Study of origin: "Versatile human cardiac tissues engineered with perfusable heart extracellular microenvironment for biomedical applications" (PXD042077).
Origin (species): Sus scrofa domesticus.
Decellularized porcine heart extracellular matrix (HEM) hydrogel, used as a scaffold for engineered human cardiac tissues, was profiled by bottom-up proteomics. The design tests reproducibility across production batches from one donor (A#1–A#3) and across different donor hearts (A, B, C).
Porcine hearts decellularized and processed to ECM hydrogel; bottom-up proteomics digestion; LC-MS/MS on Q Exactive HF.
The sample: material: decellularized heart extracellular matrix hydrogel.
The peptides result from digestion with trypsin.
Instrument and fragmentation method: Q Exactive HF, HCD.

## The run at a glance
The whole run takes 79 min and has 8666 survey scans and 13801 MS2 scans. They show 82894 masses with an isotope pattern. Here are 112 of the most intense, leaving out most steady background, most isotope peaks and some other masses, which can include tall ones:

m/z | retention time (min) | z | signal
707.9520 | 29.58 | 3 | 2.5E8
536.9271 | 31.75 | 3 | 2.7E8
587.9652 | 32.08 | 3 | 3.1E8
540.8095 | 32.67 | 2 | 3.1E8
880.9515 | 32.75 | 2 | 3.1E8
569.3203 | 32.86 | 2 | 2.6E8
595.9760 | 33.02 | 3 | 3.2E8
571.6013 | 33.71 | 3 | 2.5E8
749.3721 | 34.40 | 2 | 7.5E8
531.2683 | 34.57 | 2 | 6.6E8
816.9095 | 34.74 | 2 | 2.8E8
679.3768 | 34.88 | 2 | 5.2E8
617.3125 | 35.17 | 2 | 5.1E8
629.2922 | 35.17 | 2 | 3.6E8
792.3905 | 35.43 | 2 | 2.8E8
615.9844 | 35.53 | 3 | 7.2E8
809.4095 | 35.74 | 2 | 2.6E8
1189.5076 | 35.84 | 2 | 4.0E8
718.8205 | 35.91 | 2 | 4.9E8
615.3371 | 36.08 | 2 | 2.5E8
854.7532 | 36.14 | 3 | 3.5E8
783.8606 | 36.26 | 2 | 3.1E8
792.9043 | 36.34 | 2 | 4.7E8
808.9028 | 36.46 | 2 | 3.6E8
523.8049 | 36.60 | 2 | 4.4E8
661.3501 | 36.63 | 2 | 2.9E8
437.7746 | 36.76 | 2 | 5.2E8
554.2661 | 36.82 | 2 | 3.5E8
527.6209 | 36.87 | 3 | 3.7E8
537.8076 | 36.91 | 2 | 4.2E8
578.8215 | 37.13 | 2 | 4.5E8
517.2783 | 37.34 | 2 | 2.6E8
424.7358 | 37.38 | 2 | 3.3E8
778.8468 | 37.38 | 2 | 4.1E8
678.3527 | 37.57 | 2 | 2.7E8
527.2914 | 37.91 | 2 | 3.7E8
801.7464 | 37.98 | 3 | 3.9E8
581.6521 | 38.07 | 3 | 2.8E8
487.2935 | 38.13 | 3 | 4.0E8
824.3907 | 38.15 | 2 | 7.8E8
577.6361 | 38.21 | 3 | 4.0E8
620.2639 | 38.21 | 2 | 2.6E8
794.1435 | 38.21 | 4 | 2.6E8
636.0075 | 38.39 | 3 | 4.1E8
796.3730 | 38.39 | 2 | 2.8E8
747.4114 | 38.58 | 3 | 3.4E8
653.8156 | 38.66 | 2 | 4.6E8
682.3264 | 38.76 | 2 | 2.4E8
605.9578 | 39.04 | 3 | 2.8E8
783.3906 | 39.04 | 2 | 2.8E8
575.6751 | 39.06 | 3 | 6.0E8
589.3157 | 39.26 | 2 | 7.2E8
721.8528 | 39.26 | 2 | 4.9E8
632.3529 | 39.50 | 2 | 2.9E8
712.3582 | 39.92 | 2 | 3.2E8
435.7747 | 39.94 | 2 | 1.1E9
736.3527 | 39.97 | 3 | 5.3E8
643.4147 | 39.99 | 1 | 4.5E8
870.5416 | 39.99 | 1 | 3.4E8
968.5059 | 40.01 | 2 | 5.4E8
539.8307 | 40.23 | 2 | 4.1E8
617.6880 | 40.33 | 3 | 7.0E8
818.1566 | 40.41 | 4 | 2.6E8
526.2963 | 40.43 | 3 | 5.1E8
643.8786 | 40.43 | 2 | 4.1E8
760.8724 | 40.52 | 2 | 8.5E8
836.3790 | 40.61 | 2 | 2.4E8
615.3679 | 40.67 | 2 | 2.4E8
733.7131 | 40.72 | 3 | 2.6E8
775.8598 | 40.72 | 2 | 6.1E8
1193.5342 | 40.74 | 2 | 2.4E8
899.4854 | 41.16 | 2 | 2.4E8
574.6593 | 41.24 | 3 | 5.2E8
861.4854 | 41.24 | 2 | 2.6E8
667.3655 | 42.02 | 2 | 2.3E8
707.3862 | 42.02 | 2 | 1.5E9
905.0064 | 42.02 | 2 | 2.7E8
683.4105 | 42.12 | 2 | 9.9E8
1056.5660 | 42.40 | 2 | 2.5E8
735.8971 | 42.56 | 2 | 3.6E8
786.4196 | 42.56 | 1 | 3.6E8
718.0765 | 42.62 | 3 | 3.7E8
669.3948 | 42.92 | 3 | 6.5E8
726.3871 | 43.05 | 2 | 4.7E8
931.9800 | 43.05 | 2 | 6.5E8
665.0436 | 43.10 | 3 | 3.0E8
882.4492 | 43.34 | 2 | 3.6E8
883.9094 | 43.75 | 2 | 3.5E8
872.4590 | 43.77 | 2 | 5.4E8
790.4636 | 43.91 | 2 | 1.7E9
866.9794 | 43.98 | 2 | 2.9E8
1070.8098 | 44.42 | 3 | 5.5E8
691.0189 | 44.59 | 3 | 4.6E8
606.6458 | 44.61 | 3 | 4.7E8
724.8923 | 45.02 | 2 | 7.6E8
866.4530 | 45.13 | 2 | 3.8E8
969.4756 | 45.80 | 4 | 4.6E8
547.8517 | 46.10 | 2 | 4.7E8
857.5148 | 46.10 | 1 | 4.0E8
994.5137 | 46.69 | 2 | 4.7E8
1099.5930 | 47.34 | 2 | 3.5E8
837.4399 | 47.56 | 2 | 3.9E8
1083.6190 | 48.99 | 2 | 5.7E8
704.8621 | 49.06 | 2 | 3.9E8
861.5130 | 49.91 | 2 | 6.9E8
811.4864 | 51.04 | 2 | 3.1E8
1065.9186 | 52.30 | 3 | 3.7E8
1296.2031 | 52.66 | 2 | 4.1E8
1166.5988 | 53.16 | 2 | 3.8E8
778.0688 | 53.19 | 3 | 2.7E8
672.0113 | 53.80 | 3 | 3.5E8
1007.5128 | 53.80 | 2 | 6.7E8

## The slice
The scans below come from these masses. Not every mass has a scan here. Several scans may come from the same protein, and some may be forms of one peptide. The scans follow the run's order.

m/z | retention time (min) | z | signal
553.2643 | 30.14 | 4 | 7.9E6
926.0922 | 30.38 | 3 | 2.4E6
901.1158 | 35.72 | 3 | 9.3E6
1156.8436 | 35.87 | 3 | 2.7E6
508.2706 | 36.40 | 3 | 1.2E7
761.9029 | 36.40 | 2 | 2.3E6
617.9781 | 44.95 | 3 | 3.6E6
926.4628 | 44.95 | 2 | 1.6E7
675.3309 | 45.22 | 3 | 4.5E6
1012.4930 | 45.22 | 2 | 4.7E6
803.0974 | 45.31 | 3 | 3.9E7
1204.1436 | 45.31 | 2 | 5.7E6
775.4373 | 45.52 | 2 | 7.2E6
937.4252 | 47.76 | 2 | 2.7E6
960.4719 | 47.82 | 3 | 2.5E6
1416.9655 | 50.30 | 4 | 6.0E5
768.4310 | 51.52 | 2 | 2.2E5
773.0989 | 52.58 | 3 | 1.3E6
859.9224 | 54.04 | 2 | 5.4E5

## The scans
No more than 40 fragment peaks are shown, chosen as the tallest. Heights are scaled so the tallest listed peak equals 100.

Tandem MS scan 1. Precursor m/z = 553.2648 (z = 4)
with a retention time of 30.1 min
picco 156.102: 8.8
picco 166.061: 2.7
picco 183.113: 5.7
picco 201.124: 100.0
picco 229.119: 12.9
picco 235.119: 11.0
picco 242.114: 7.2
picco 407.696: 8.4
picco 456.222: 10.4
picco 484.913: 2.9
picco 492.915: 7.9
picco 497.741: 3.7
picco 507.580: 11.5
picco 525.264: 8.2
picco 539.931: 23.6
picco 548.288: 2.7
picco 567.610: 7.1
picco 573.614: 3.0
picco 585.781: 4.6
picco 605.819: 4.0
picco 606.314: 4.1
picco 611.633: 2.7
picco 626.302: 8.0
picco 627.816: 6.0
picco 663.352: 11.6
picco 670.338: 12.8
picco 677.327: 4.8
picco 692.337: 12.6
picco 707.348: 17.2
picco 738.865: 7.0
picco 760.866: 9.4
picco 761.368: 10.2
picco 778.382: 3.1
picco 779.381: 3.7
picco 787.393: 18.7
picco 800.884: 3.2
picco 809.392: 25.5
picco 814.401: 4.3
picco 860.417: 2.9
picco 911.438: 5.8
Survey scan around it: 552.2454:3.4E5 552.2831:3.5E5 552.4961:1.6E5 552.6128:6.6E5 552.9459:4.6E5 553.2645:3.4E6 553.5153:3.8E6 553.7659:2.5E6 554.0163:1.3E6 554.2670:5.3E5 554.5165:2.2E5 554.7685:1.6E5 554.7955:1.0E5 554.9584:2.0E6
Peptide call: none found

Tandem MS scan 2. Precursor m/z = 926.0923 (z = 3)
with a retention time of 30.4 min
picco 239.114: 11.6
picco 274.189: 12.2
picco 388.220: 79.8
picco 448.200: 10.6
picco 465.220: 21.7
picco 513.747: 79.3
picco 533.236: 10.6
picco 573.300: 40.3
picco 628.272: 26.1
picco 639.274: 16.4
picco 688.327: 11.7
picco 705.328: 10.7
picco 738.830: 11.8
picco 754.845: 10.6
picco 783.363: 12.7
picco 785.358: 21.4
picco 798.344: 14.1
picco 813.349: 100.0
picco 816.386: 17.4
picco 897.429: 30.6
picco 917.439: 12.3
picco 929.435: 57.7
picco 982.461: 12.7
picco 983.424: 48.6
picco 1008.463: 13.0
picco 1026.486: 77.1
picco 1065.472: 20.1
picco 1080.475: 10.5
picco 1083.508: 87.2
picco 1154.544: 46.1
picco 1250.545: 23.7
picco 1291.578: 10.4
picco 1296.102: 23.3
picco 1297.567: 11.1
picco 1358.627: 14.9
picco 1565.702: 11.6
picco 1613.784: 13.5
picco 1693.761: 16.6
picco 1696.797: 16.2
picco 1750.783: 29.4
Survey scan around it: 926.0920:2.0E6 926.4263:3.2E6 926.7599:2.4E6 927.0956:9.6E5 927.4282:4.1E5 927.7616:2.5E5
Peptide call: VAGC[+57.0215]GRQEAPGQGDGEQAFQEDREGK
Confidence in the match: 0.60
Source protein: Rho GTPase activating protein 30 (ARHGAP30, A0A8D1XQ44), if the peptide is right
Marked peaks:
picco 239.114: 11.6 [unknown]
picco 274.189: 12.2 [unknown]
picco 388.220: 79.8 [unknown]
picco 448.200: 10.6 [unknown]
picco 465.220: 21.7 [b9^2+]
picco 513.747: 79.3 [b10^2+]
picco 533.236: 10.6 [unknown]
picco 573.300: 40.3 [unknown]
picco 628.272: 26.1 [unknown]
picco 639.274: 16.4 [unknown]
picco 688.327: 11.7 [y12-H2O^2+]
picco 705.328: 10.7 [unknown]
picco 738.830: 11.8 [unknown]
picco 754.845: 10.6 [y13^2+]
picco 783.363: 12.7 [y14^2+]
picco 785.358: 21.4 [b16^2+]
picco 798.344: 14.1 [unknown]
picco 813.349: 100.0 [unknown]
picco 816.386: 17.4 [unknown]
picco 897.429: 30.6 [unknown]
picco 917.439: 12.3 [unknown]
picco 929.435: 57.7 [b9]
picco 982.461: 12.7 [unknown]
picco 983.424: 48.6 [unknown]
picco 1008.463: 13.0 [unknown]
picco 1026.486: 77.1 [b10]
picco 1065.472: 20.1 [unknown]
picco 1080.475: 10.5 [unknown]
picco 1083.508: 87.2 [b11]
picco 1154.544: 46.1 [unknown]
picco 1250.545: 23.7 [unknown]
picco 1291.578: 10.4 [unknown]
picco 1296.102: 23.3 [unknown]
picco 1297.567: 11.1 [unknown]
picco 1358.627: 14.9 [unknown]
picco 1565.702: 11.6 [y14]
picco 1613.784: 13.5 [unknown]
picco 1693.761: 16.6 [y15]
picco 1696.797: 16.2 [unknown]
picco 1750.783: 29.4 [y16]

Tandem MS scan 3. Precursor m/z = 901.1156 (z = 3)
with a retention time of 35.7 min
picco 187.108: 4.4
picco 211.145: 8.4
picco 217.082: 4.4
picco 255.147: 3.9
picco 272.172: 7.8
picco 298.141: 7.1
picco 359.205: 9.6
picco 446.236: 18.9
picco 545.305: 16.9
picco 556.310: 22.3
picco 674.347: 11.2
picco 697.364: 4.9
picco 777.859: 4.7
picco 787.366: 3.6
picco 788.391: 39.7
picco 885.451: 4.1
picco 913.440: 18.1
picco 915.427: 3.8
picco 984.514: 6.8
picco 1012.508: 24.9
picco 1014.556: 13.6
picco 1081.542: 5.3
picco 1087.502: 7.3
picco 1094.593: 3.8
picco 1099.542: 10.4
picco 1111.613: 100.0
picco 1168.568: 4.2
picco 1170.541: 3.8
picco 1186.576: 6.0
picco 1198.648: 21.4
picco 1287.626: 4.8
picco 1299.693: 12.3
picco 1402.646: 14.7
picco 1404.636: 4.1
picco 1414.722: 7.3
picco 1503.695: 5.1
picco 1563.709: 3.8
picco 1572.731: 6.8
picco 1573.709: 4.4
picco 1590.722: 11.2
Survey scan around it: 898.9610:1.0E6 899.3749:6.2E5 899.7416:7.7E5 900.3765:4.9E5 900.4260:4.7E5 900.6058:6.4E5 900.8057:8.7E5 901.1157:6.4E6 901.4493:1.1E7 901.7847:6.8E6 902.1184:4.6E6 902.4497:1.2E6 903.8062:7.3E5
Peptide call: VSEPDRTGAVSSTDTSPLLNEVSSPR
Confidence in the match: 0.99
Source protein: Sorbin and SH3 domain-containing protein 1 isoform X1 (A0A481AWR3)
Marked peaks:
picco 187.108: 4.4 [b2]
picco 211.145: 8.4 [internal-PL]
picco 217.082: 4.4 [internal-SE]
picco 255.147: 3.9 [y2-NH3]
picco 272.172: 7.8 [y2]
picco 298.141: 7.1 [b3-H2O]
picco 359.205: 9.6 [y3]
picco 446.236: 18.9 [y4]
picco 545.305: 16.9 [y5]
picco 556.310: 22.3 [y10^2+]
picco 674.347: 11.2 [y6]
picco 697.364: 4.9 [unknown]
picco 777.859: 4.7 [unknown]
picco 787.366: 3.6 [unknown]
picco 788.391: 39.7 [y7]
picco 885.451: 4.1 [unknown]
picco 913.440: 18.1 [b9]
picco 915.427: 3.8 [unknown]
picco 984.514: 6.8 [a10]
picco 1012.508: 24.9 [b10]
picco 1014.556: 13.6 [y9]
picco 1081.542: 5.3 [unknown]
picco 1087.502: 7.3 [unknown]
picco 1094.593: 3.8 [y10-NH3]
picco 1099.542: 10.4 [b11]
picco 1111.613: 100.0 [y10]
picco 1168.568: 4.2 [b12-H2O]
picco 1170.541: 3.8 [unknown]
picco 1186.576: 6.0 [b12]
picco 1198.648: 21.4 [y11]
picco 1287.626: 4.8 [b13]
picco 1299.693: 12.3 [y12]
picco 1402.646: 14.7 [b14]
picco 1404.636: 4.1 [unknown]
picco 1414.722: 7.3 [y13]
picco 1503.695: 5.1 [b15]
picco 1563.709: 3.8 [unknown]
picco 1572.731: 6.8 [unknown]
picco 1573.709: 4.4 [b16-NH3]
picco 1590.722: 11.2 [b16]

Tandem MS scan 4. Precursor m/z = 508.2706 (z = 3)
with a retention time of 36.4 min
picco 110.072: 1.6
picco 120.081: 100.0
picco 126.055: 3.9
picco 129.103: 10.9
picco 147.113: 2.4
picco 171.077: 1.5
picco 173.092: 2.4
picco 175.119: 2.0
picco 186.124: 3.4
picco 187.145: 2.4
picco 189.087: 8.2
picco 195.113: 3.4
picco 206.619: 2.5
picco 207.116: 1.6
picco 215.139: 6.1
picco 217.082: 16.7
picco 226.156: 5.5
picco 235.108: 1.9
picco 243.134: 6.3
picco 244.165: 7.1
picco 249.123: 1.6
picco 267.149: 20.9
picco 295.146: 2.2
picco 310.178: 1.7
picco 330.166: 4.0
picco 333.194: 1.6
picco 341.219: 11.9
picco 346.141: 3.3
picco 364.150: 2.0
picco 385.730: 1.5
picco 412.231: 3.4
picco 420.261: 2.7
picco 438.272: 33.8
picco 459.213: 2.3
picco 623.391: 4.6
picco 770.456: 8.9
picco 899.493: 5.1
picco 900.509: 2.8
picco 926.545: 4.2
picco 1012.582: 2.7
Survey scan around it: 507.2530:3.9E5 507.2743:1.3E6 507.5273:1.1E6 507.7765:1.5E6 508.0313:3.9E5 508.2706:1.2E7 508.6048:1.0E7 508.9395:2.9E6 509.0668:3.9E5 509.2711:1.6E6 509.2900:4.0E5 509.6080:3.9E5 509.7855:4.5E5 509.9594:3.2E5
Peptide call: FFSELEFGKPPPK
Confidence in the match: 0.99
Source protein: Sorbin and SH3 domain-containing protein 1 isoform X1 (A0A481AWR3)
Marked peaks:
picco 110.072: 1.6 [unknown]
picco 120.081: 100.0 [imm(F)]
picco 126.055: 3.9 [unknown]
picco 129.103: 10.9 [y1-H2O]
picco 147.113: 2.4 [y1]
picco 171.077: 1.5 [unknown]
picco 173.092: 2.4 [unknown]
picco 175.119: 2.0 [unknown]
picco 186.124: 3.4 [internal-GK]
picco 187.145: 2.4 [unknown]
picco 189.087: 8.2 [internal-SE-CO]
picco 195.113: 3.4 [internal-PP]
picco 206.619: 2.5 [unknown]
picco 207.116: 1.6 [unknown]
picco 215.139: 6.1 [internal-EL-CO]
picco 217.082: 16.7 [internal-SE]
picco 226.156: 5.5 [y2-H2O]
picco 235.108: 1.9 [internal-FS]
picco 243.134: 6.3 [internal-EL]
picco 244.165: 7.1 [y2]
picco 249.123: 1.6 [unknown]
picco 267.149: 20.9 [a2]
picco 295.146: 2.2 [b2]
picco 310.178: 1.7 [unknown]
picco 330.166: 4.0 [internal-SEL]
picco 333.194: 1.6 [internal-FGK]
picco 341.219: 11.9 [y3]
picco 346.141: 3.3 [internal-FSE-H2O]
picco 364.150: 2.0 [internal-FSE]
picco 385.730: 1.5 [y7^2+]
picco 412.231: 3.4 [unknown]
picco 420.261: 2.7 [y4-H2O]
picco 438.272: 33.8 [y4]
picco 459.213: 2.3 [unknown]
picco 623.391: 4.6 [y6]
picco 770.456: 8.9 [y7]
picco 899.493: 5.1 [y8]
picco 900.509: 2.8 [unknown]
picco 926.545: 4.2 [unknown]
picco 1012.582: 2.7 [y9]

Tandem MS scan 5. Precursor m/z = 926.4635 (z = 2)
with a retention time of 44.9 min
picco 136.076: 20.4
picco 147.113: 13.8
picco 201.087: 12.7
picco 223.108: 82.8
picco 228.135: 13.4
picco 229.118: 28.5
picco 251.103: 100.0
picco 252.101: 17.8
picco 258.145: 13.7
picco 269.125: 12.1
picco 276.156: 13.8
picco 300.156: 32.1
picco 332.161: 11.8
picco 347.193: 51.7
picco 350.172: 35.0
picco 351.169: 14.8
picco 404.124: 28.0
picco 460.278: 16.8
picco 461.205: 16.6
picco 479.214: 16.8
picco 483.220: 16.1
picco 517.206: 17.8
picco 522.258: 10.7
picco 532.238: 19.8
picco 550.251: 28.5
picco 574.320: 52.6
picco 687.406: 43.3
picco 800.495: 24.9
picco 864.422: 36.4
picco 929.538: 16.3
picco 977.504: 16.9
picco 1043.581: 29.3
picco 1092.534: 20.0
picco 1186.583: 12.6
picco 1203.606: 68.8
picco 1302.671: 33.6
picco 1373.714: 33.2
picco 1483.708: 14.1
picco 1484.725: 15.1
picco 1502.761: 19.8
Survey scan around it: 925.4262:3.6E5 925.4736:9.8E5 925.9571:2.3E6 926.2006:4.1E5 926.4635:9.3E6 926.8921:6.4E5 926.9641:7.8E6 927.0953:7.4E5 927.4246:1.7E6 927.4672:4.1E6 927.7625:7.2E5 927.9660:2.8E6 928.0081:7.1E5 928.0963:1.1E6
Peptide call: SYVEAVC[+57.0215]NEIINIAEK
Confidence in the match: 0.99
Source protein: Sorbin and SH3 domain-containing protein 1 isoform X1 (A0A481AWR3)
Marked peaks:
picco 136.076: 20.4 [imm(Y)]
picco 147.113: 13.8 [y1]
picco 201.087: 12.7 [internal-EA]
picco 223.108: 82.8 [a2]
picco 228.135: 13.4 [internal-IN]
picco 229.118: 28.5 [internal-VE]
picco 251.103: 100.0 [b2]
picco 252.101: 17.8 [unknown]
picco 258.145: 13.7 [y2-H2O]
picco 269.125: 12.1 [unknown]
picco 276.156: 13.8 [y2]
picco 300.156: 32.1 [internal-VEA]
picco 332.161: 11.8 [b3-H2O]
picco 347.193: 51.7 [y3]
picco 350.172: 35.0 [b3]
picco 351.169: 14.8 [unknown]
picco 404.124: 28.0 [internal-C[+57.0215]NE]
picco 460.278: 16.8 [y4]
picco 461.205: 16.6 [b4-H2O]
picco 479.214: 16.8 [b4]
picco 483.220: 16.1 [unknown]
picco 517.206: 17.8 [internal-C[+57.0215]NEI]
picco 522.258: 10.7 [a5]
picco 532.238: 19.8 [b5-H2O]
picco 550.251: 28.5 [b5]
picco 574.320: 52.6 [y5]
picco 687.406: 43.3 [y6]
picco 800.495: 24.9 [y7]
picco 864.422: 36.4 [unknown]
picco 929.538: 16.3 [y8]
picco 977.504: 16.9 [unknown]
picco 1043.581: 29.3 [y9]
picco 1092.534: 20.0 [unknown]
picco 1186.583: 12.6 [y10-NH3]
picco 1203.606: 68.8 [y10]
picco 1302.671: 33.6 [y11]
picco 1373.714: 33.2 [y12]
picco 1483.708: 14.1 [unknown]
picco 1484.725: 15.1 [unknown]
picco 1502.761: 19.8 [y13]

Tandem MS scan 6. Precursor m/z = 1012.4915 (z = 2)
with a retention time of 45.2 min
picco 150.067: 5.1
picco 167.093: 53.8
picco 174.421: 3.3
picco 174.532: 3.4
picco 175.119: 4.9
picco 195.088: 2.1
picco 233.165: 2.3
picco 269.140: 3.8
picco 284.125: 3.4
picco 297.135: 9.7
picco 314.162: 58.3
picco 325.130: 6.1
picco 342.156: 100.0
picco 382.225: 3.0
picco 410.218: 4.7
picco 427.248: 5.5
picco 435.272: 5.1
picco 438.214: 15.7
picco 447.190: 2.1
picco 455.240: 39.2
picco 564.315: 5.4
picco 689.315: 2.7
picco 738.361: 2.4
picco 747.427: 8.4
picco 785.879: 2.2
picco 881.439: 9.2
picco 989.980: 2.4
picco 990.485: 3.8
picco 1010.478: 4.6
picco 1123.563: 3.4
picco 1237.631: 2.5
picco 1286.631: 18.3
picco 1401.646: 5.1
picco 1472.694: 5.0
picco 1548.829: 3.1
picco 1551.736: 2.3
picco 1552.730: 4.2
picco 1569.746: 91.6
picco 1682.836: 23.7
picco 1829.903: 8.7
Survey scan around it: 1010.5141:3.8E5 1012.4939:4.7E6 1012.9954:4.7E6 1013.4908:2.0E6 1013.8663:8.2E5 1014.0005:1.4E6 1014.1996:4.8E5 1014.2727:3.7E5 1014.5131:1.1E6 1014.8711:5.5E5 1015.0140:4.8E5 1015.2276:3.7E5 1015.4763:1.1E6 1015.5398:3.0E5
Peptide call: [+57.0215]-HFIPADYLESTEEFIR
Confidence in the match: 0.85
Could also be: H[+57.0215]FIPADYLESTEEFIR (0.05)
These differ only in where the modification sits.
Source protein: Sorbin and SH3 domain-containing protein 1 isoform X1 (A0A481AWR3)
Marked peaks, taking the likeliest candidate:
picco 150.067: 5.1 [unknown]
picco 167.093: 53.8 [a1]
picco 174.421: 3.3 [unknown]
picco 174.532: 3.4 [unknown]
picco 175.119: 4.9 [y1]
picco 195.088: 2.1 [b1]
picco 233.165: 2.3 [unknown]
picco 269.140: 3.8 [unknown]
picco 284.125: 3.4 [internal-PAD]
picco 297.135: 9.7 [unknown]
picco 314.162: 58.3 [a2]
picco 325.130: 6.1 [unknown]
picco 342.156: 100.0 [b2]
picco 382.225: 3.0 [unknown]
picco 410.218: 4.7 [unknown]
picco 427.248: 5.5 [a3]
picco 435.272: 5.1 [y3]
picco 438.214: 15.7 [unknown]
picco 447.190: 2.1 [internal-PADY]
picco 455.240: 39.2 [b3]
picco 564.315: 5.4 [y4]
picco 689.315: 2.7 [internal-PADYLE]
picco 738.361: 2.4 [b6]
picco 747.427: 8.4 [unknown]
picco 785.879: 2.2 [unknown]
picco 881.439: 9.2 [y7]
picco 989.980: 2.4 [unknown]
picco 990.485: 3.8 [unknown]
picco 1010.478: 4.6 [y8]
picco 1123.563: 3.4 [y9]
picco 1237.631: 2.5 [unknown]
picco 1286.631: 18.3 [y10]
picco 1401.646: 5.1 [y11]
picco 1472.694: 5.0 [y12]
picco 1548.829: 3.1 [unknown]
picco 1551.736: 2.3 [y13-H2O]
picco 1552.730: 4.2 [y13-NH3]
picco 1569.746: 91.6 [y13]
picco 1682.836: 23.7 [y14]
picco 1829.903: 8.7 [y15]

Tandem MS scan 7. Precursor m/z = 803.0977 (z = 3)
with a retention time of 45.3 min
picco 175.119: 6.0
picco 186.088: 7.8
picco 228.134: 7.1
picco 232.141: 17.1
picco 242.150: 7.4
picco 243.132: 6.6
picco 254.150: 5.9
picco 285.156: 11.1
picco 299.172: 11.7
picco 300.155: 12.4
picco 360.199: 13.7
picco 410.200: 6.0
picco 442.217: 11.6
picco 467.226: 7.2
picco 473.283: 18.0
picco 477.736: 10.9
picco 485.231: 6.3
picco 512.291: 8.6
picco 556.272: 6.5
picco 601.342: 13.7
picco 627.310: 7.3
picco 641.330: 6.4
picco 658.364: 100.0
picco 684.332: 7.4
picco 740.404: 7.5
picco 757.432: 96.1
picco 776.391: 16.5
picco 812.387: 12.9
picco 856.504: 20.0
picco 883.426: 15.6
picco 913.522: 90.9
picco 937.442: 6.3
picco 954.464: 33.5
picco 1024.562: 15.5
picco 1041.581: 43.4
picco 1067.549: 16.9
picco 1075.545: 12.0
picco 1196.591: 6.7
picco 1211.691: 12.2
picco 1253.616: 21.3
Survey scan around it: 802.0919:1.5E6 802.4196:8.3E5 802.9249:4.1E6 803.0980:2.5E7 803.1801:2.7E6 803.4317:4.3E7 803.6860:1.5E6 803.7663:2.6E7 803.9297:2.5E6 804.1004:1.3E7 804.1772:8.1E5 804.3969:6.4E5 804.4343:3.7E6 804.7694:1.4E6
Peptide call: VGAAGEAQQAALEGLQGVVGQLQGR
Confidence in the match: 0.99
Source protein: EMILIN-1 (A0A4X1TNP4)
Marked peaks:
picco 175.119: 6.0 [y1]
picco 186.088: 7.8 [internal-QG]
picco 228.134: 7.1 [b3]
picco 232.141: 17.1 [y2]
picco 242.150: 7.4 [internal-LQ]
picco 243.132: 6.6 [internal-LE]
picco 254.150: 5.9 [unknown]
picco 285.156: 11.1 [internal-QGV]
picco 299.172: 11.7 [b4]
picco 300.155: 12.4 [internal-LEG]
picco 360.199: 13.7 [y3]
picco 410.200: 6.0 [unknown]
picco 442.217: 11.6 [unknown]
picco 467.226: 7.2 [b6-H2O]
picco 473.283: 18.0 [y4]
picco 477.736: 10.9 [unknown]
picco 485.231: 6.3 [b6]
picco 512.291: 8.6 [unknown]
picco 556.272: 6.5 [b7]
picco 601.342: 13.7 [y5]
picco 627.310: 7.3 [unknown]
picco 641.330: 6.4 [unknown]
picco 658.364: 100.0 [y6]
picco 684.332: 7.4 [b8]
picco 740.404: 7.5 [y7-NH3]
picco 757.432: 96.1 [y7]
picco 776.391: 16.5 [unknown]
picco 812.387: 12.9 [b9]
picco 856.504: 20.0 [y8]
picco 883.426: 15.6 [b10]
picco 913.522: 90.9 [y9]
picco 937.442: 6.3 [b11-NH3]
picco 954.464: 33.5 [b11]
picco 1024.562: 15.5 [y10-NH3]
picco 1041.581: 43.4 [y10]
picco 1067.549: 16.9 [b12]
picco 1075.545: 12.0 [unknown]
picco 1196.591: 6.7 [b13]
picco 1211.691: 12.2 [y12]
picco 1253.616: 21.3 [b14]

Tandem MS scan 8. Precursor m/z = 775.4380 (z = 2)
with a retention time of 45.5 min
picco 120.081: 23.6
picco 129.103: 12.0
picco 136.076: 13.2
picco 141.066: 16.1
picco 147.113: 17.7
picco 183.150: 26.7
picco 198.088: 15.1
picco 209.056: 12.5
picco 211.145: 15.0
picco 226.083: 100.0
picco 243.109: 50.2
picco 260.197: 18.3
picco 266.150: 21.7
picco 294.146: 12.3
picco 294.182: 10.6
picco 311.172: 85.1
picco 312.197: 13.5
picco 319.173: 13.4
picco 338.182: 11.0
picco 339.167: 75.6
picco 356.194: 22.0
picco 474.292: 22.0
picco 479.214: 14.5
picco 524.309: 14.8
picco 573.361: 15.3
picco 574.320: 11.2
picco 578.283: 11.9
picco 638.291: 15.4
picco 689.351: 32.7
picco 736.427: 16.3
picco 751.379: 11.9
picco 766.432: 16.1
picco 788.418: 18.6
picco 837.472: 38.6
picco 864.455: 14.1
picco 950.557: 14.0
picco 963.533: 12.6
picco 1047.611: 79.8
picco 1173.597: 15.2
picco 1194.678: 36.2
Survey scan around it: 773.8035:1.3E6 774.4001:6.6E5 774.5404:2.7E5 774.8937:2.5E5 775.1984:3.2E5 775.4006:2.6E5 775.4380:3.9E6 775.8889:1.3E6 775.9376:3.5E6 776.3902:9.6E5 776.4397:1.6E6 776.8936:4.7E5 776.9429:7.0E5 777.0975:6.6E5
Peptide call: [+57.0215]-QGIFPITYVDVIK
Confidence in the match: 0.45
Source protein: Sorbin and SH3 domain-containing protein 1 isoform X1 (A0A481AWR3), if the peptide is right
Marked peaks:
picco 120.081: 23.6 [imm(F)]
picco 129.103: 12.0 [y1-H2O]
picco 136.076: 13.2 [imm(Y)]
picco 141.066: 16.1 [unknown]
picco 147.113: 17.7 [y1]
picco 183.150: 26.7 [internal-PI-CO]
picco 198.088: 15.1 [unknown]
picco 209.056: 12.5 [unknown]
picco 211.145: 15.0 [internal-PI]
picco 226.083: 100.0 [b2-NH3]
picco 243.109: 50.2 [b2]
picco 260.197: 18.3 [y2]
picco 266.150: 21.7 [unknown]
picco 294.146: 12.3 [unknown]
picco 294.182: 10.6 [unknown]
picco 311.172: 85.1 [unknown]
picco 312.197: 13.5 [unknown]
picco 319.173: 13.4 [unknown]
picco 338.182: 11.0 [b3-H2O]
picco 339.167: 75.6 [b3-NH3]
picco 356.194: 22.0 [b3]
picco 474.292: 22.0 [y4]
picco 479.214: 14.5 [internal-TYVD]
picco 524.309: 14.8 [y9^2+]
picco 573.361: 15.3 [y5]
picco 574.320: 11.2 [unknown]
picco 578.283: 11.9 [unknown]
picco 638.291: 15.4 [unknown]
picco 689.351: 32.7 [internal-PITYVD]
picco 736.427: 16.3 [y6]
picco 751.379: 11.9 [unknown]
picco 766.432: 16.1 [precursor-H2O^2+]
picco 788.418: 18.6 [unknown]
picco 837.472: 38.6 [y7]
picco 864.455: 14.1 [unknown]
picco 950.557: 14.0 [y8]
picco 963.533: 12.6 [unknown]
picco 1047.611: 79.8 [y9]
picco 1173.597: 15.2 [b10-H2O]
picco 1194.678: 36.2 [y10]

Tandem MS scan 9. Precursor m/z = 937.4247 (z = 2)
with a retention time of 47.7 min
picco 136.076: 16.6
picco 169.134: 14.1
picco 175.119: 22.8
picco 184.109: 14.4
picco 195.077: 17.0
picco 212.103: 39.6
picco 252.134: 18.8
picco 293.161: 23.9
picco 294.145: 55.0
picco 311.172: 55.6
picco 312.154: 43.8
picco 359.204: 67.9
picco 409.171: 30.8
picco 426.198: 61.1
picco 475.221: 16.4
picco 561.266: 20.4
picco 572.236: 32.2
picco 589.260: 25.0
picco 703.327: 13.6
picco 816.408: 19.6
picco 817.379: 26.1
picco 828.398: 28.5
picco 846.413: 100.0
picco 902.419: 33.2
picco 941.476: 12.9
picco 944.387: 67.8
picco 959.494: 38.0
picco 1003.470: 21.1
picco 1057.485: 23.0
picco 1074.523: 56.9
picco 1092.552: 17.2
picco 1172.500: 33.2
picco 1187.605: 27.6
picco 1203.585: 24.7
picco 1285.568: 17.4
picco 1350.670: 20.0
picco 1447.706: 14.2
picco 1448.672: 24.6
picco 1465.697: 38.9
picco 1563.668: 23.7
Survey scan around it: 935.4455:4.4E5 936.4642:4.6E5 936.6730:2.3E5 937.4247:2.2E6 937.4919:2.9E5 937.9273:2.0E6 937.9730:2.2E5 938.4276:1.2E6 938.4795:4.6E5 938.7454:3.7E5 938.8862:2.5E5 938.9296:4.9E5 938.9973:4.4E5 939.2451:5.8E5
Peptide call: NPVDYIDLPFSSS[+79.9663]PSR
Confidence in the match: 0.75
Could also be: NPVDYIDLPFSS[+79.9663]SPSR (0.10); NPVDYIDLPFS[+79.9663]SSPSR (0.10)
These differ only in where the modification sits.
Source protein: Sorbin and SH3 domain-containing protein 1 isoform X1 (A0A481AWR3)
Marked peaks, taking the likeliest candidate:
picco 136.076: 16.6 [imm(Y)]
picco 169.134: 14.1 [unknown]
picco 175.119: 22.8 [y1]
picco 184.109: 14.4 [a2]
picco 195.077: 17.0 [b2-NH3]
picco 212.103: 39.6 [b2]
picco 252.134: 18.8 [unknown]
picco 293.161: 23.9 [b3-H2O]
picco 294.145: 55.0 [b3-NH3]
picco 311.172: 55.6 [b3]
picco 312.154: 43.8 [internal-PVD]
picco 359.204: 67.9 [y3]
picco 409.171: 30.8 [b4-NH3]
picco 426.198: 61.1 [b4]
picco 475.221: 16.4 [internal-PVDY]
picco 561.266: 20.4 [a5]
picco 572.236: 32.2 [b5-NH3]
picco 589.260: 25.0 [b5]
picco 703.327: 13.6 [internal-PVDYID]
picco 816.408: 19.6 [unknown]
picco 817.379: 26.1 [b7]
picco 828.398: 28.5 [unknown]
picco 846.413: 100.0 [y8-H3PO4]
picco 902.419: 33.2 [unknown]
picco 941.476: 12.9 [unknown]
picco 944.387: 67.8 [y8]
picco 959.494: 38.0 [y9-H3PO4]
picco 1003.470: 21.1 [unknown]
picco 1057.485: 23.0 [unknown]
picco 1074.523: 56.9 [y10-H3PO4]
picco 1092.552: 17.2 [unknown]
picco 1172.500: 33.2 [y10]
picco 1187.605: 27.6 [y11-H3PO4]
picco 1203.585: 24.7 [unknown]
picco 1285.568: 17.4 [unknown]
picco 1350.670: 20.0 [y12-H3PO4]
picco 1447.706: 14.2 [unknown]
picco 1448.672: 24.6 [unknown]
picco 1465.697: 38.9 [y13-H3PO4]
picco 1563.668: 23.7 [y13]

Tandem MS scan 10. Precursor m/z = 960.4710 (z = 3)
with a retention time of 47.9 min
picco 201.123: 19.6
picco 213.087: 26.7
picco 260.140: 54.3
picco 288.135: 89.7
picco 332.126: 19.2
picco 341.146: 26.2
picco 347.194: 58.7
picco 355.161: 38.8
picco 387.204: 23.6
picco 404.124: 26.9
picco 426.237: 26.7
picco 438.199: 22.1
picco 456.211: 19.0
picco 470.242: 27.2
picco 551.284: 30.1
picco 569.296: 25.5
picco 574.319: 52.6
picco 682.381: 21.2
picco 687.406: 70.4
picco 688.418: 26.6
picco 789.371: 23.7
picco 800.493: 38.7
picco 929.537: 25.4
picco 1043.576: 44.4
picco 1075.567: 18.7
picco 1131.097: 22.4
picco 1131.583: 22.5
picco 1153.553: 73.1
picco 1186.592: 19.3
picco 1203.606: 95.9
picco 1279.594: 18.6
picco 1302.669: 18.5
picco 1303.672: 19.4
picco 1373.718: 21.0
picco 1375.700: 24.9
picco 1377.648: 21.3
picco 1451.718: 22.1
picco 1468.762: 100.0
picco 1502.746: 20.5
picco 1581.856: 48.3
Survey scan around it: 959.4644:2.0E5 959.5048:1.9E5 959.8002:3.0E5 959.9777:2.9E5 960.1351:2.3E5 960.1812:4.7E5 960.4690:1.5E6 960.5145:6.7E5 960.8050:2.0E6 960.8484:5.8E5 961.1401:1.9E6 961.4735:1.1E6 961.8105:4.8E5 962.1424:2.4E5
Against scan 5, the neutral mass is about 1027.48 Da heavier. The peaks in common include scan 5's y6, y7, y8, y9, y10, y11, y12 and y13. Shifted by that mass: that scan's b3 to 1377.648 (b13 here).
Peptide call: AGPDLTESEKSYVEAVC[+57.0215]NEIINIAEK
Confidence in the match: 0.90
Source protein: Sorbin and SH3 domain-containing protein 1 isoform X1 (A0A481AWR3)
Marked peaks:
picco 201.123: 19.6 [unknown]
picco 213.087: 26.7 [internal-PD]
picco 260.140: 54.3 [unknown]
picco 288.135: 89.7 [unknown]
picco 332.126: 19.2 [unknown]
picco 341.146: 26.2 [b4]
picco 347.194: 58.7 [y3]
picco 355.161: 38.8 [unknown]
picco 387.204: 23.6 [unknown]
picco 404.124: 26.9 [internal-C[+57.0215]NE]
picco 426.237: 26.7 [unknown]
picco 438.199: 22.1 [unknown]
picco 456.211: 19.0 [unknown]
picco 470.242: 27.2 [unknown]
picco 551.284: 30.1 [unknown]
picco 569.296: 25.5 [unknown]
picco 574.319: 52.6 [y5]
picco 682.381: 21.2 [unknown]
picco 687.406: 70.4 [y6]
picco 688.418: 26.6 [unknown]
picco 789.371: 23.7 [b15^2+]
picco 800.493: 38.7 [y7]
picco 929.537: 25.4 [y8]
picco 1043.576: 44.4 [y9]
picco 1075.567: 18.7 [unknown]
picco 1131.097: 22.4 [unknown]
picco 1131.583: 22.5 [unknown]
picco 1153.553: 73.1 [b21^2+]
picco 1186.592: 19.3 [y10-NH3]
picco 1203.606: 95.9 [y10]
picco 1279.594: 18.6 [unknown]
picco 1302.669: 18.5 [y11]
picco 1303.672: 19.4 [y11 M+1]
picco 1373.718: 21.0 [y12]
picco 1375.700: 24.9 [unknown]
picco 1377.648: 21.3 [b13]
picco 1451.718: 22.1 [unknown]
picco 1468.762: 100.0 [unknown]
picco 1502.746: 20.5 [y13]
picco 1581.856: 48.3 [unknown]

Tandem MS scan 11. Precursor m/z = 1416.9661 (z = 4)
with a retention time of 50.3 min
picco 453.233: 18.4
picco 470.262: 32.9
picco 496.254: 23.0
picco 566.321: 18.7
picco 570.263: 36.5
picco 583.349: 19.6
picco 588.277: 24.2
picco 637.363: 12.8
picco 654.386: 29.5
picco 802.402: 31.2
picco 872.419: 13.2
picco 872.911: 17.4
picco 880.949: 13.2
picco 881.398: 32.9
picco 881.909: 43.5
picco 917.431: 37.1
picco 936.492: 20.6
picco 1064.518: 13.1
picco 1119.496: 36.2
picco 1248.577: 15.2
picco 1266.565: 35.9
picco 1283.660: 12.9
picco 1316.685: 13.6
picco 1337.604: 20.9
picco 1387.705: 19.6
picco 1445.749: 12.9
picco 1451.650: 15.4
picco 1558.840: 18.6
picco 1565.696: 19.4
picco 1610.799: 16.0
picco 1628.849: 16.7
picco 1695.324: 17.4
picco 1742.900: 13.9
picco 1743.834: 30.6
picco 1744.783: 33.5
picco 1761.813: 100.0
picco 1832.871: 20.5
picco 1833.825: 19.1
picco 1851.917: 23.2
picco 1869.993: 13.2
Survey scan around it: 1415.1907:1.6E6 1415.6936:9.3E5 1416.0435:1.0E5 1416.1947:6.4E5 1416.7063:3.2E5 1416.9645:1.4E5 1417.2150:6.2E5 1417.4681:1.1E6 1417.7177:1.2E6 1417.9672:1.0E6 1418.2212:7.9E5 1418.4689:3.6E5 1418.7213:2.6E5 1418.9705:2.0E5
Peptide call: unknown

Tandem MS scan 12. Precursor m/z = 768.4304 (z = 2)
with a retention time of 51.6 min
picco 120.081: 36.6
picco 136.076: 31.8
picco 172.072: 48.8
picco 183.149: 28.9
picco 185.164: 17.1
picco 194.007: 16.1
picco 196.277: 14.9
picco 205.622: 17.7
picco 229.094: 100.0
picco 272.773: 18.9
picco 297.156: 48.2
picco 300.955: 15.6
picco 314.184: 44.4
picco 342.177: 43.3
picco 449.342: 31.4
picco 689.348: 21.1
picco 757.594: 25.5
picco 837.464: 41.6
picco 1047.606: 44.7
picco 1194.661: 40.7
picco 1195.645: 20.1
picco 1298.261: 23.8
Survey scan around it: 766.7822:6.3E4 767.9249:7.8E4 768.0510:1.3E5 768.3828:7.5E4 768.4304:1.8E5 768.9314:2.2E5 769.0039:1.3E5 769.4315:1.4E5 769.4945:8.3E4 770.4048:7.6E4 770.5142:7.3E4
Peptide call: [+43.0058]-QGIFPITYVDVIK
Confidence in the match: 0.40
Source protein: Sorbin and SH3 domain-containing protein 1 isoform X1 (A0A481AWR3), if the peptide is right
Marked peaks:
picco 120.081: 36.6 [imm(F)]
picco 136.076: 31.8 [imm(Y)]
picco 172.072: 48.8 [b1]
picco 183.149: 28.9 [unknown]
picco 185.164: 17.1 [unknown]
picco 194.007: 16.1 [unknown]
picco 196.277: 14.9 [unknown]
picco 205.622: 17.7 [unknown]
picco 229.094: 100.0 [b2]
picco 272.773: 18.9 [unknown]
picco 297.156: 48.2 [unknown]
picco 300.955: 15.6 [unknown]
picco 314.184: 44.4 [a3]
picco 342.177: 43.3 [b3]
picco 449.342: 31.4 [unknown]
picco 689.348: 21.1 [internal-PITYVD]
picco 757.594: 25.5 [unknown]
picco 837.464: 41.6 [y7]
picco 1047.606: 44.7 [y9]
picco 1194.661: 40.7 [y10]
picco 1195.645: 20.1 [unknown]
picco 1298.261: 23.8 [unknown]

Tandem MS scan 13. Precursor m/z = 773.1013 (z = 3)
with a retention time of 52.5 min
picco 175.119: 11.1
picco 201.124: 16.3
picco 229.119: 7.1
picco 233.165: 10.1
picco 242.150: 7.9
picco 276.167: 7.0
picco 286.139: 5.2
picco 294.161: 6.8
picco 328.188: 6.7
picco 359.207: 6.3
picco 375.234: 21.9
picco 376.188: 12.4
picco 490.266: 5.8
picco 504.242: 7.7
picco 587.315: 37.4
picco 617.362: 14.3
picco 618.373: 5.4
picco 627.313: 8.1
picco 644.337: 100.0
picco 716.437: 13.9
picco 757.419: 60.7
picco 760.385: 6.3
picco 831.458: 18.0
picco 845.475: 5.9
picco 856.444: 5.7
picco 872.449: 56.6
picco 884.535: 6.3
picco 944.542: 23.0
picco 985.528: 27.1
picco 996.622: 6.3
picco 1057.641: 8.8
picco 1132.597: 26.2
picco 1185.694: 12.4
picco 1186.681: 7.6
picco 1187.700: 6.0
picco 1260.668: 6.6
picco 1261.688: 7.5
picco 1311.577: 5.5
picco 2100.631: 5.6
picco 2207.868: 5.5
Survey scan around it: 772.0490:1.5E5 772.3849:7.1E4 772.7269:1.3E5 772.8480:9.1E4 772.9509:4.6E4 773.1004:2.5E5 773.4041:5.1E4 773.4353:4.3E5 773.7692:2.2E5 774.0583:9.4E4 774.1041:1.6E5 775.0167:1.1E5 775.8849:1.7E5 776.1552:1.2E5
Peptide call: VKEFLVDILQFLDIGPDVTR
Confidence in the match: 0.99
Source protein: Matrilin-2 (MATN2, A0A287AXD3)
Marked peaks:
picco 175.119: 11.1 [y1]
picco 201.124: 16.3 [internal-VT]
picco 229.119: 7.1 [internal-DI]
picco 233.165: 10.1 [unknown]
picco 242.150: 7.9 [internal-LQ]
picco 276.167: 7.0 [y2]
picco 286.139: 5.2 [internal-DIG]
picco 294.161: 6.8 [y5^2+]
picco 328.188: 6.7 [internal-LVD]
picco 359.207: 6.3 [unknown]
picco 375.234: 21.9 [y3]
picco 376.188: 12.4 [internal-FLD]
picco 490.266: 5.8 [y4]
picco 504.242: 7.7 [internal-QFLD]
picco 587.315: 37.4 [y5]
picco 617.362: 14.3 [b5]
picco 618.373: 5.4 [unknown]
picco 627.313: 8.1 [y6-NH3]
picco 644.337: 100.0 [y6]
picco 716.437: 13.9 [b6]
picco 757.419: 60.7 [y7]
picco 760.385: 6.3 [unknown]
picco 831.458: 18.0 [b7]
picco 845.475: 5.9 [unknown]
picco 856.444: 5.7 [unknown]
picco 872.449: 56.6 [y8]
picco 884.535: 6.3 [unknown]
picco 944.542: 23.0 [b8]
picco 985.528: 27.1 [y9]
picco 996.622: 6.3 [unknown]
picco 1057.641: 8.8 [b9]
picco 1132.597: 26.2 [y10]
picco 1185.694: 12.4 [b10]
picco 1186.681: 7.6 [unknown]
picco 1187.700: 6.0 [unknown]
picco 1260.668: 6.6 [y11]
picco 1261.688: 7.5 [unknown]
picco 1311.577: 5.5 [unknown]
picco 2100.631: 5.6 [unknown]
picco 2207.868: 5.5 [unknown]

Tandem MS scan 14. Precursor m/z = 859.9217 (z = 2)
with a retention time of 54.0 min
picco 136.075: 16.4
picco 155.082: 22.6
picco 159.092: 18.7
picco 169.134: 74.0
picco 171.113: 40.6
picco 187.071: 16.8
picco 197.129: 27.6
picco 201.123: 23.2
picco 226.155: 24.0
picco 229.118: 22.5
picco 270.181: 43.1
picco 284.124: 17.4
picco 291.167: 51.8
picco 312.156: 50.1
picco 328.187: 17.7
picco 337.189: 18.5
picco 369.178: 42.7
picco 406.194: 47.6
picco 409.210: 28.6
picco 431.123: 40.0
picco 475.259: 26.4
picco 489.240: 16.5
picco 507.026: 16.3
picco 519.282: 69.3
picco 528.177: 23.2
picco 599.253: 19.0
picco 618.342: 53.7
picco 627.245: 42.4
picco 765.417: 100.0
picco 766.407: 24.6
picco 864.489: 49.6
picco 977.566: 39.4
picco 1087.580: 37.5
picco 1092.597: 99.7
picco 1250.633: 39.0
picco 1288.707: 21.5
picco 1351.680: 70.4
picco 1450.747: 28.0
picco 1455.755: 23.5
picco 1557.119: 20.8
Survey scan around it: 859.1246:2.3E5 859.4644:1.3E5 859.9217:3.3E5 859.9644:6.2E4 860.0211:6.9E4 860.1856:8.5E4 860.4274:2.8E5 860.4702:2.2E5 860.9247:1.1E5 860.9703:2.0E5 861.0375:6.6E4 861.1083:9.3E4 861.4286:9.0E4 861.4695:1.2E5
Peptide call: C[+39.9949]TEGPVDLVFVIDGSK
Confidence in the match: 0.70
Source protein: Matrilin-2 (MATN2, A0A287AXD3), if the peptide is right
Marked peaks:
picco 136.075: 16.4 [unknown]
picco 155.082: 22.6 [internal-GP]
picco 159.092: 18.7 [unknown]
picco 169.134: 74.0 [internal-PV-CO]
picco 171.113: 40.6 [unknown]
picco 187.071: 16.8 [internal-EG]
picco 197.129: 27.6 [internal-PV]
picco 201.123: 23.2 [internal-DL-CO]
picco 226.155: 24.0 [unknown]
picco 229.118: 22.5 [internal-DL]
picco 270.181: 43.1 [unknown]
picco 284.124: 17.4 [internal-EGP]
picco 291.167: 51.8 [y3]
picco 312.156: 50.1 [internal-PVD]
picco 328.187: 17.7 [internal-VDL]
picco 337.189: 18.5 [unknown]
picco 369.178: 42.7 [internal-GPVD]
picco 406.194: 47.6 [y4]
picco 409.210: 28.6 [unknown]
picco 431.123: 40.0 [b4]
picco 475.259: 26.4 [internal-DLVF]
picco 489.240: 16.5 [unknown]
picco 507.026: 16.3 [unknown]
picco 519.282: 69.3 [y5]
picco 528.177: 23.2 [b5]
picco 599.253: 19.0 [a6]
picco 618.342: 53.7 [y6]
picco 627.245: 42.4 [b6]
picco 765.417: 100.0 [y7]
picco 766.407: 24.6 [unknown]
picco 864.489: 49.6 [y8]
picco 977.566: 39.4 [y9]
picco 1087.580: 37.5 [unknown]
picco 1092.597: 99.7 [y10]
picco 1250.633: 39.0 [unknown]
picco 1288.707: 21.5 [y12]
picco 1351.680: 70.4 [unknown]
picco 1450.747: 28.0 [unknown]
picco 1455.755: 23.5 [unknown]
picco 1557.119: 20.8 [unknown]

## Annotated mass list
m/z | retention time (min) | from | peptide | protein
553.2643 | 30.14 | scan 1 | unknown | -
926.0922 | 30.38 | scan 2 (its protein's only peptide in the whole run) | VAGC[+57.0215]GRQEAPGQGDGEQAFQEDREGK (uncertain) | ARHGAP30, if the peptide is right (rests on one peptide)
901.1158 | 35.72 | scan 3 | VSEPDRTGAVSSTDTSPLLNEVSSPR | Sorbin and SH3 domain-containing protein 1 isoform X1 (A0A481AWR3)
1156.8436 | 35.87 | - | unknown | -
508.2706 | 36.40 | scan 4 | FFSELEFGKPPPK | Sorbin and SH3 domain-containing protein 1 isoform X1 (A0A481AWR3)
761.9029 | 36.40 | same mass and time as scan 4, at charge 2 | FFSELEFGKPPPK | Sorbin and SH3 domain-containing protein 1 isoform X1 (A0A481AWR3)
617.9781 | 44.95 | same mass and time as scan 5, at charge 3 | SYVEAVC[+57.0215]NEIINIAEK | Sorbin and SH3 domain-containing protein 1 isoform X1 (A0A481AWR3)
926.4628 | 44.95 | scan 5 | SYVEAVC[+57.0215]NEIINIAEK | Sorbin and SH3 domain-containing protein 1 isoform X1 (A0A481AWR3)
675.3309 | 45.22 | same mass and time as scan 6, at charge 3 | [+57.0215]-HFIPADYLESTEEFIR (site uncertain) | Sorbin and SH3 domain-containing protein 1 isoform X1 (A0A481AWR3)
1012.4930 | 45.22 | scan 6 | [+57.0215]-HFIPADYLESTEEFIR (site uncertain) | Sorbin and SH3 domain-containing protein 1 isoform X1 (A0A481AWR3)
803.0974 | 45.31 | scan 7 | VGAAGEAQQAALEGLQGVVGQLQGR | EMILIN-1 (A0A4X1TNP4)
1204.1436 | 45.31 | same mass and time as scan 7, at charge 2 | VGAAGEAQQAALEGLQGVVGQLQGR | EMILIN-1 (A0A4X1TNP4)
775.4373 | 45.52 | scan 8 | [+57.0215]-QGIFPITYVDVIK (only a guess) | Sorbin and SH3 domain-containing protein 1 isoform X1 (A0A481AWR3), if the peptide is right
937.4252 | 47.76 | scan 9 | NPVDYIDLPFSSS[+79.9663]PSR (site uncertain) | Sorbin and SH3 domain-containing protein 1 isoform X1 (A0A481AWR3)
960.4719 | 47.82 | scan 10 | AGPDLTESEKSYVEAVC[+57.0215]NEIINIAEK | Sorbin and SH3 domain-containing protein 1 isoform X1 (A0A481AWR3)
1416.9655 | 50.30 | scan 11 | unknown | -
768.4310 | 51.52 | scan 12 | [+43.0058]-QGIFPITYVDVIK (only a guess) | Sorbin and SH3 domain-containing protein 1 isoform X1 (A0A481AWR3), if the peptide is right
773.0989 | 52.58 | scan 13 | VKEFLVDILQFLDIGPDVTR | MATN2
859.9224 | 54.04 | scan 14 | C[+39.9949]TEGPVDLVFVIDGSK (uncertain) | MATN2, if the peptide is right

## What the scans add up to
- Scans 3, 4, 5, 6, 9 and 10: 6 peptides of Sorbin and SH3 domain-containing protein 1 isoform X1 (A0A481AWR3). These scans cover residues 215-240, 527-539, 673-688, 890-905 and 1174-1199 of its 1309 residues. Scans 8 and 12 may belong here too.